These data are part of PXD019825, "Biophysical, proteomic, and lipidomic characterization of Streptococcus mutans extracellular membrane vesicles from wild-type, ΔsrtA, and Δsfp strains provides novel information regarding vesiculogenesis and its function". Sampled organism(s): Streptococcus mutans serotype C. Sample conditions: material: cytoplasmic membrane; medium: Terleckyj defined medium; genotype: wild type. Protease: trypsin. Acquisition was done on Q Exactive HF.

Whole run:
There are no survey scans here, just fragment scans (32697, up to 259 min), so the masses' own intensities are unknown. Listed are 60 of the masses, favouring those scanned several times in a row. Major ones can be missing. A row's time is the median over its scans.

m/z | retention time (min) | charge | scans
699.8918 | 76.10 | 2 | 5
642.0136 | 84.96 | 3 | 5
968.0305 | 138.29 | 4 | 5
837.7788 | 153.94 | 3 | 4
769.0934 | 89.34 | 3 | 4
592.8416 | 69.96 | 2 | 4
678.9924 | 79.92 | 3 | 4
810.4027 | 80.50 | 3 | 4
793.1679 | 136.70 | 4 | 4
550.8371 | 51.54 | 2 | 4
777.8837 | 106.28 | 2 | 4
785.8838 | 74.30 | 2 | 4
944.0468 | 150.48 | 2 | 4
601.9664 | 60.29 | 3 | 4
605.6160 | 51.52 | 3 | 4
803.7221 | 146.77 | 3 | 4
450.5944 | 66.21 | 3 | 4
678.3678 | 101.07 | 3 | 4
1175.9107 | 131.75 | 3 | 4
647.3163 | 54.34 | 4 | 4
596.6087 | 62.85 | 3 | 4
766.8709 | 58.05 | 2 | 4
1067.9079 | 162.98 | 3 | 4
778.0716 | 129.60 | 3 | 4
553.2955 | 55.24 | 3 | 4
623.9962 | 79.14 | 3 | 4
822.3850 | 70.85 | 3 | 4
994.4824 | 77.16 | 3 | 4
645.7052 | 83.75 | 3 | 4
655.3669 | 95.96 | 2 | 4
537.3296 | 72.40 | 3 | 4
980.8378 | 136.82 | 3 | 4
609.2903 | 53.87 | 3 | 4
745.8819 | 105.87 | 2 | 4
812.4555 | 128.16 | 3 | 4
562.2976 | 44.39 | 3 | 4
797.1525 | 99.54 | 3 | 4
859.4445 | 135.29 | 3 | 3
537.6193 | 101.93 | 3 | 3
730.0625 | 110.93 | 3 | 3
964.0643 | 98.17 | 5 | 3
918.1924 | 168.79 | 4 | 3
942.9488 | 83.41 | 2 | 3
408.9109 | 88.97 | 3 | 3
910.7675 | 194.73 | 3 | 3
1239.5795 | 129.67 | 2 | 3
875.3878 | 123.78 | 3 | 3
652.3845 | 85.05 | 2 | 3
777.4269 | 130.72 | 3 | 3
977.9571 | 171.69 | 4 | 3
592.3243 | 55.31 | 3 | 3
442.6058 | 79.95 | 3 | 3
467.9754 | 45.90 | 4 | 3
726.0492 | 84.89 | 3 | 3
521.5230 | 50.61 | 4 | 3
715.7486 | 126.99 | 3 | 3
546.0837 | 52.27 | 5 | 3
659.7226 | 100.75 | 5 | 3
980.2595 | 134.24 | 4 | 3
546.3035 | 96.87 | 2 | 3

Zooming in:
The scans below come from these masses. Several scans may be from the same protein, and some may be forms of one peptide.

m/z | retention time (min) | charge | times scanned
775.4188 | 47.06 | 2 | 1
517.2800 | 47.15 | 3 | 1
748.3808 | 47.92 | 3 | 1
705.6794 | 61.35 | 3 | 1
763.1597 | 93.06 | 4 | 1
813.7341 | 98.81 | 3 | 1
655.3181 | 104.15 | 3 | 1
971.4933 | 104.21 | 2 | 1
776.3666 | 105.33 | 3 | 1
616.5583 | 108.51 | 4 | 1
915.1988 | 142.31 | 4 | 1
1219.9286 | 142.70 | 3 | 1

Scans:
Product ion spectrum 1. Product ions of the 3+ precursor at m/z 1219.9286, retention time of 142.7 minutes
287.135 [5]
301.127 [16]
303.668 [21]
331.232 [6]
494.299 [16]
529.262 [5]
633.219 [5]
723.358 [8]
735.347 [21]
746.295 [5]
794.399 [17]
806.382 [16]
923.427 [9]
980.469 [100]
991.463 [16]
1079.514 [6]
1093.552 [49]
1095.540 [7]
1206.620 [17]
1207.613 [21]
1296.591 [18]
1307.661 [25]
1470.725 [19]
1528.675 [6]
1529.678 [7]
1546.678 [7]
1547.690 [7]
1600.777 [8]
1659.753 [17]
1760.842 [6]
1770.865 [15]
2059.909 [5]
What each peak is: 287.14 int. TQG; 301.13 b2+; 331.23 y3+; 494.30 y4+; 723.36 y6+; 735.35 b6+; 794.40 y7+; 806.38 b7+; 923.43 y8+; 980.47 y9+; 991.46 b9+; 1093.55 y10+; 1206.62 y11+; 1207.61 y11+ M+1; 1296.59 b12+; 1307.66 y12+; 1470.73 y13+; 1528.68 b14-H2O+; 1529.68 b14-NH3+; 1546.68 b14+; 1547.69 b14+ M+1; 1659.75 b15+; 1760.84 b16+
Hits: {"YHYTGIAGQSFASYLTQGLEYTLIGEANDYIAK": "confident"}

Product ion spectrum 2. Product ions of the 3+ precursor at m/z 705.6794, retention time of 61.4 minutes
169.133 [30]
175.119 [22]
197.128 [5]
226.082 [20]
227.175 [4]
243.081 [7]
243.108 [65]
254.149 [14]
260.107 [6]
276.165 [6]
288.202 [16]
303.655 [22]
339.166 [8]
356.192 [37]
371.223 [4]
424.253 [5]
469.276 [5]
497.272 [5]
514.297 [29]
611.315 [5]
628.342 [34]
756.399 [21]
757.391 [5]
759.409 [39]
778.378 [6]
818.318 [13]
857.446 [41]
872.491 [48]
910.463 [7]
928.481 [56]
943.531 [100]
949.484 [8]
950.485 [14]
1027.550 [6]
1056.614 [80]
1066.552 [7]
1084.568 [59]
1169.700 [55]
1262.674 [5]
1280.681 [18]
What each peak is: 175.12 y1+; 254.15 int. PVG; 260.11 b2+; 288.20 y2+; 424.25 int. PVGVA; 497.27 y4-NH3+; 514.30 y4+; 611.32 y5-NH3+; 628.34 y5+; 756.40 y6+; 818.32 b7-NH3+; 857.45 y7+; 928.48 y8+; 1027.55 y9+; 1066.55 y10-H2O+; 1084.57 y10+; 1262.67 y12-H2O+
Hits: {"VC(+57.02)SLNTC(+57.02)PVGVATQNPELR": "confident"}
Probable co-eluting peptide: NQLLAINQQLTR [z=2] - 243.11 b2+; 276.17 y2+; 356.19 b3+; 469.28 b4+; 759.41 y6+; 872.49 y7+; 943.53 y8+; 1056.61 y9+; 1169.70 y10+

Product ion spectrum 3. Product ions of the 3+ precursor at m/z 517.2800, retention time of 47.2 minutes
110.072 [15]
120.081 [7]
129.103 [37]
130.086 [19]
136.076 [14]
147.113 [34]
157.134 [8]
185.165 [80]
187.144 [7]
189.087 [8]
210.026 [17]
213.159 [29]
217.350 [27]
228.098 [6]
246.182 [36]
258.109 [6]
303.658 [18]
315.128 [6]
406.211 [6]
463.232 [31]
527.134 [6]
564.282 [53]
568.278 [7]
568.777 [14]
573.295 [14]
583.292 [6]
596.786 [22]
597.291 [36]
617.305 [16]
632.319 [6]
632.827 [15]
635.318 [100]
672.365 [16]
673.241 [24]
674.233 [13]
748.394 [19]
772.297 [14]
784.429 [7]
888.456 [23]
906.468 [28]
What each peak is: 129.10 y1-H2O+; 130.09 y1-NH3+; 147.11 y1+; 185.17 a2+; 189.09 int. ST; 213.16 b2+; 246.18 y2+; 406.21 y3+; 463.23 y4+; 564.28 y5+; 573.30 y12-H2O++; 617.31 y6-H2O+; 635.32 y6+; 748.39 y7+; 784.43 b9-H2O+; 888.46 y9-H2O+; 906.47 y9+
Hits: {"LVSSTGVGTIATGC(+57.02)VK": "confident"}

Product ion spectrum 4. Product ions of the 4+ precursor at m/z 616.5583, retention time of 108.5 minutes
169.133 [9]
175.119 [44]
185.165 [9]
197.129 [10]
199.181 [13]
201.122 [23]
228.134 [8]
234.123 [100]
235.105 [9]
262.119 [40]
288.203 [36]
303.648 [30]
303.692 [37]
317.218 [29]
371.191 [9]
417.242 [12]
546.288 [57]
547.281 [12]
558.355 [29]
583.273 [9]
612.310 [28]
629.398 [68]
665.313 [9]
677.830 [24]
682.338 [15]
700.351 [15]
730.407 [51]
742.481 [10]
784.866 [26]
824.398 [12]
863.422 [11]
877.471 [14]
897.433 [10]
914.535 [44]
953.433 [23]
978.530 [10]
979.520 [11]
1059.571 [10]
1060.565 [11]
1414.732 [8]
What each peak is: 175.12 y1+; 228.13 int. IN; 234.12 a2+; 235.11 int. FS; 262.12 b2+; 288.20 y2+; 417.24 y3+; 546.29 y4+; 612.31 b11++; 677.83 b12++; 730.41 y6+; 784.87 b14-H2O++; 877.47 y7+; 978.53 y8+
Hits: {"NFSGKPEHVINMMTFLAEELR": "confident"}

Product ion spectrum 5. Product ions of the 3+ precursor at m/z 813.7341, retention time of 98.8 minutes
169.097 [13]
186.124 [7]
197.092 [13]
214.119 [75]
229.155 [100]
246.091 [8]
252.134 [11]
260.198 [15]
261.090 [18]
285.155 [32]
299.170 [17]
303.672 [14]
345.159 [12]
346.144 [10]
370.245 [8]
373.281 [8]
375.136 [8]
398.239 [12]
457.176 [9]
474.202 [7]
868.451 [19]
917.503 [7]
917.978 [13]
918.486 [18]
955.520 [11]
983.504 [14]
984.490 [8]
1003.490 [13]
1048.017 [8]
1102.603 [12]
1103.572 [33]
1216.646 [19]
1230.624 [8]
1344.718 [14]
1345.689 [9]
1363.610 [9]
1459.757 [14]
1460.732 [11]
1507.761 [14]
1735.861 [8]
What each peak is: 186.12 a2+; 197.09 b2-NH3+; 214.12 b2+; 246.09 int. NM; 260.20 y2+; 261.09 int. ME; 299.17 int. QIG; 345.16 b3+; 346.14 int. MVD; 373.28 y3+; 375.14 int. NME; 457.18 b4-NH3+; 474.20 b4+; 868.45 y15++; 917.50 y8+; 917.98 y16++; 918.49 y16++ M+1; 983.50 y17++; 1048.02 y18++; 1103.57 y10+; 1216.65 y11+; 1344.72 y12+; 1507.76 y13+; 1735.86 y15+
Hits: {"VNMEMVDLYQIGETRGDDILK": "confident"}

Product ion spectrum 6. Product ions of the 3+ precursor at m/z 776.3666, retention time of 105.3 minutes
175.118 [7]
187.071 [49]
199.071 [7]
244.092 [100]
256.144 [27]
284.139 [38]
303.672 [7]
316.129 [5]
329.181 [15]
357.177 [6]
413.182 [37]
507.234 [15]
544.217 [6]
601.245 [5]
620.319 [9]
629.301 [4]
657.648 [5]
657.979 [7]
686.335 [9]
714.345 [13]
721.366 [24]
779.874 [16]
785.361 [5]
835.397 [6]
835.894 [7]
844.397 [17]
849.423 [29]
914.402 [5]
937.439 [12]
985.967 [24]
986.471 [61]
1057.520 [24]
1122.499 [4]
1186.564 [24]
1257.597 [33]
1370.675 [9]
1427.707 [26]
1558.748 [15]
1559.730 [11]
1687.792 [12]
What each peak is: 175.12 y1+; 187.07 b2+; 244.09 b3+; 256.14 int. PW-CO; 284.14 int. PW; 316.13 int. WE; 329.18 a4+; 357.18 b4+; 413.18 int. PWE; 507.23 y4+; 601.25 int. PWEMG; 620.32 y5+; 629.30 y11++; 714.35 y19+++; 721.37 y6+; 779.87 y14++; 835.40 y15-H2O++; 835.89 y15-H2O++ M+1; 844.40 y15++; 849.42 y7+; 937.44 y16++; 985.97 y17++; 986.47 y8+; 1057.52 y9+; 1186.56 y10+; 1257.60 y11+; 1370.68 y12+; 1427.71 y13+; 1558.75 y14+; 1687.79 y15+
Hits: {"DAGLPWEMGLAEAHQTLSMNR": "confident"}

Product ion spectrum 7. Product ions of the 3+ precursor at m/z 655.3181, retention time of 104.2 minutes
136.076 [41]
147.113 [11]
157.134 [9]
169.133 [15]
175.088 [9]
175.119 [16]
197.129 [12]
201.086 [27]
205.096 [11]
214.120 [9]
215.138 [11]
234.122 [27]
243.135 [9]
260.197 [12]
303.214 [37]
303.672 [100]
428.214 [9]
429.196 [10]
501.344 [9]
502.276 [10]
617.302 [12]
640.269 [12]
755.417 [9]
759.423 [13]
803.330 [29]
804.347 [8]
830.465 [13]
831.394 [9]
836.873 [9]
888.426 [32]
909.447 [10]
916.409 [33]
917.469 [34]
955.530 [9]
What each peak is: 136.08 immonium Y; 147.11 y1+; 205.10 b2+; 260.20 y2+; 501.34 y4+; 640.27 b6+; 759.42 y6+; 803.33 b7+; 830.47 y7+; 888.43 a8+; 916.41 b8+
Hits: {"FGVNAEYLMSAEELQIK plus a sodium ion in place of a proton (+21.982 Da), site not determined": "fairly confident"}

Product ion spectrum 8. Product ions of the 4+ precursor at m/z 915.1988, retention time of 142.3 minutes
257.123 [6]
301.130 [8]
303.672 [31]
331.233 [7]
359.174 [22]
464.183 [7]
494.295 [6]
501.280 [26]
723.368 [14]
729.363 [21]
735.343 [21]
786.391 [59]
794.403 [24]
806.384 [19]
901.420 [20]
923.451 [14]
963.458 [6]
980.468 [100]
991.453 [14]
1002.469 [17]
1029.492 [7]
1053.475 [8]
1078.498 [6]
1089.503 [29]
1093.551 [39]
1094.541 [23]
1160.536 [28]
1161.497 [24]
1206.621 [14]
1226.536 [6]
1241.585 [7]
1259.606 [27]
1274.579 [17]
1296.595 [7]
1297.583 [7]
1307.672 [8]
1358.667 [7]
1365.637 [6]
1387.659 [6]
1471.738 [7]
The same neutral mass as scan 1, in a different charge state and at about the same time. The peaks in common include scan 1's y3+, y4+, y6+, y7+, y9+, y10+, y11+ and y12+.
What each peak is: 257.12 int. AGQ; 301.13 b2+; 331.23 y3+; 359.17 b6-H2O++; 494.30 y4+; 723.37 y6+; 735.34 b6+; 794.40 y7+; 806.38 b7+; 923.45 y8+; 963.46 y9-NH3+; 980.47 y9+; 991.45 b9+; 1078.50 b10+; 1093.55 y10+; 1206.62 y11+; 1296.60 b12+; 1307.67 y12+; 1365.64 b13-H2O+
Hits: {"YHYTGIAGQSFASYLTQGLEYTLIGEANDYIAK": "confident"}
Probable co-eluting peptide: NMITGAAQMDGAILVVASTDGPMPQTR [z=3] - 501.28 y4+; 786.39 y7+; 901.42 y8+; 1002.47 y9+; 1089.50 y10+; 1160.54 y11+; 1161.50 b12+; 1259.61 y12+; 1274.58 b13+; 1358.67 y13+

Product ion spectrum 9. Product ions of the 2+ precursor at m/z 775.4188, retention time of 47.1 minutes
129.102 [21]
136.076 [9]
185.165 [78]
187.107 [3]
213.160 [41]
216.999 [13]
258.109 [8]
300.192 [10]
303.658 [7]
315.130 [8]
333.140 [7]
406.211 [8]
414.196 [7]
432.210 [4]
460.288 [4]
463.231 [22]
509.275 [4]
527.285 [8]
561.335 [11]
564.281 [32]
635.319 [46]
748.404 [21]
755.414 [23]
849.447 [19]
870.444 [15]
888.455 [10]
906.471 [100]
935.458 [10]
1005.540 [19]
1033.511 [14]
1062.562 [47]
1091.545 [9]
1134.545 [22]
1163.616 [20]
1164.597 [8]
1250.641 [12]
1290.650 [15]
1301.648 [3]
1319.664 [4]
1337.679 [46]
Same neutral mass as scan 3, at another charge and at about the same time. Recurring here: scan 3's b2+, y3+, y4+, y5+, y6+, y7+ and y9+.
What each peak is: 129.10 y1-H2O+; 185.17 a2+; 187.11 int. VS; 213.16 b2+; 300.19 b3+; 333.14 int. SSTG; 406.21 y3+; 463.23 y4+; 527.29 b6-H2O+; 564.28 y5+; 635.32 y6+; 748.40 y7+; 849.45 y8+; 888.46 y9-H2O+; 906.47 y9+; 1005.54 y10+; 1062.56 y11+; 1163.62 y12+; 1250.64 y13+; 1319.66 y14-H2O+; 1337.68 y14+
Hits: {"LVSSTGVGTIATGC(+57.02)VK": "confident"}

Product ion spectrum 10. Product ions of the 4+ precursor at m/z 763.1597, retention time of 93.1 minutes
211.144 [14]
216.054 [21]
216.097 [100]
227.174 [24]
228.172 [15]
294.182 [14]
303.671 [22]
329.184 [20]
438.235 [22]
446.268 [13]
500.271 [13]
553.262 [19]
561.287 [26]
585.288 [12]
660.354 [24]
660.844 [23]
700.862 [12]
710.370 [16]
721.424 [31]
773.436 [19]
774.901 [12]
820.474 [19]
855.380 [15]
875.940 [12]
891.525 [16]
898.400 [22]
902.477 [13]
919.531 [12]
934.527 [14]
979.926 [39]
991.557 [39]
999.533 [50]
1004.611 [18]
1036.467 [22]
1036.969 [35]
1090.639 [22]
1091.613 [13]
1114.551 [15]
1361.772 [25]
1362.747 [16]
What each peak is: 227.17 b2+; 660.84 b12++; 710.37 b13++; 721.42 y7+; 774.90 b14++; 820.47 y8+; 934.53 y9+; 991.56 y10+; 1090.64 y11+
Hits: {"LIVKPPHDAAYDVENSPIVGNVSLFGAVK": "fairly confident"}

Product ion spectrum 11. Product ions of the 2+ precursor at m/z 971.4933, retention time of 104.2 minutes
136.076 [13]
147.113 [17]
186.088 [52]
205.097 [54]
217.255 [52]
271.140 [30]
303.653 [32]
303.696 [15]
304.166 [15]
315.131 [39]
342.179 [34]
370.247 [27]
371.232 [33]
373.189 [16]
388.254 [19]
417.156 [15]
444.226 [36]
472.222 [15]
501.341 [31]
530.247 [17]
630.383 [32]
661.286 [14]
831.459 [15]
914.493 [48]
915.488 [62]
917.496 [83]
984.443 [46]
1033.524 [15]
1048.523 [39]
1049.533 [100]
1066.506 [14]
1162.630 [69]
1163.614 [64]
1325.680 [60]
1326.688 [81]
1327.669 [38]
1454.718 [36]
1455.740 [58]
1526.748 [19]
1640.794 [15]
Against scan 7, this peptide measures about 21.96 Da lighter. The peaks in common include scan 7's b2+, y1+ and y4+.
What each peak is: 136.08 immonium Y; 147.11 y1+; 205.10 b2+; 271.14 int. GVN; 304.17 b3+; 315.13 int. NAE; 342.18 int. GVNA; 370.25 y3-H2O+; 371.23 y3-NH3+; 388.25 y3+; 472.22 b5-NH3+; 501.34 y4+; 630.38 y5+; 917.50 y8+
Hits: {"FGVNAEYLMSAEELQIK": "fairly confident"}

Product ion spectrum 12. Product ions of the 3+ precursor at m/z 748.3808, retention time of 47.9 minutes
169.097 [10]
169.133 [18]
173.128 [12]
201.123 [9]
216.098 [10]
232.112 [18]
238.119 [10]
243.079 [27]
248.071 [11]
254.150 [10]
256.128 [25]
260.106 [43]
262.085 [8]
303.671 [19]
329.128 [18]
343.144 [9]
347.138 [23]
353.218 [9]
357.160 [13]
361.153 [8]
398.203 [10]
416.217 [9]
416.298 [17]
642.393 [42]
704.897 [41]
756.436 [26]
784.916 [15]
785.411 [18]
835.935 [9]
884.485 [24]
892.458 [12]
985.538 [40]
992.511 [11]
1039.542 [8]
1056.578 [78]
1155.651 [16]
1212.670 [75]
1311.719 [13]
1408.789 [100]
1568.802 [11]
Against scan 2, this peptide measures about 128.10 Da heavier. The peaks in common include scan 2's b2+. Moved by the same mass: that scan's y2+ to 416.30 (y3+ here), y4+ to 642.39 (y5+ here), y5+ to 756.44 (y6+ here), y6+ to 884.49 (y7+ here), y7+ to 985.54 (y8+ here).
What each peak is: 173.13 int. SL-CO; 201.12 int. SL; 216.10 int. NT; 232.11 a2+; 248.07 int. C(+57.02)S; 254.15 int. PVG; 260.11 b2+; 262.09 int. TC(+57.02); 329.13 b3-H2O+; 343.14 int. C(+57.02)SL-H2O; 347.14 b3+; 353.22 int. PVGV; 357.16 int. C(+57.02)PV; 361.15 int. C(+57.02)SL; 416.30 y3+; 642.39 y5+; 704.90 y13++; 756.44 y6+; 784.92 y14++; 785.41 y14++ M+1; 884.49 y7+; 892.46 y16++; 985.54 y8+; 992.51 y18++; 1039.54 y9-NH3+; 1056.58 y9+; 1155.65 y10+; 1212.67 y11+; 1408.79 y13+; 1568.80 y14+
Hits: {"VC(+57.02)SLNTC(+57.02)PVGVATQNPELRK": "confident"}

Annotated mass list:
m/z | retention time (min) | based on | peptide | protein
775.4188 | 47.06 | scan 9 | LVSSTGVGTIATGC(+57.02)VK | gltB
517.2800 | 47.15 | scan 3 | LVSSTGVGTIATGC(+57.02)VK | gltB
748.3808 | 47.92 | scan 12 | VC(+57.02)SLNTC(+57.02)PVGVATQNPELRK | gltB
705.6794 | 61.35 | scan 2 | VC(+57.02)SLNTC(+57.02)PVGVATQNPELR | gltB
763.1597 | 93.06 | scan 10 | LIVKPPHDAAYDVENSPIVGNVSLFGAVK | gltB
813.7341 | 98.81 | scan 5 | VNMEMVDLYQIGETRGDDILK | gltB
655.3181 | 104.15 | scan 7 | FGVNAEYLMSAEELQIK plus a sodium ion in place of a proton (+21.982 Da), site not determined | gltB
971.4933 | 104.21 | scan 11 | FGVNAEYLMSAEELQIK | gltB
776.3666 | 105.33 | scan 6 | DAGLPWEMGLAEAHQTLSMNR | gltB
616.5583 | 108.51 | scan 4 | NFSGKPEHVINMMTFLAEELR | gltB
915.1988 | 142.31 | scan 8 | YHYTGIAGQSFASYLTQGLEYTLIGEANDYIAK | gltB
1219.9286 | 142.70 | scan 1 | YHYTGIAGQSFASYLTQGLEYTLIGEANDYIAK | gltB

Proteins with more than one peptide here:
- Scans 1, 2, 3, 4, 5, 6, 7, 8, 9, 10, 11 and 12: 9 peptides of Glutamate synthase large subunit (gltB, A0AAX1K0V6). These scans cover residues 914-930, 999-1014, 1039-1059, 1106-1146, 1260-1292, 1299-1327 and 1399-1419 of its 1505 residues.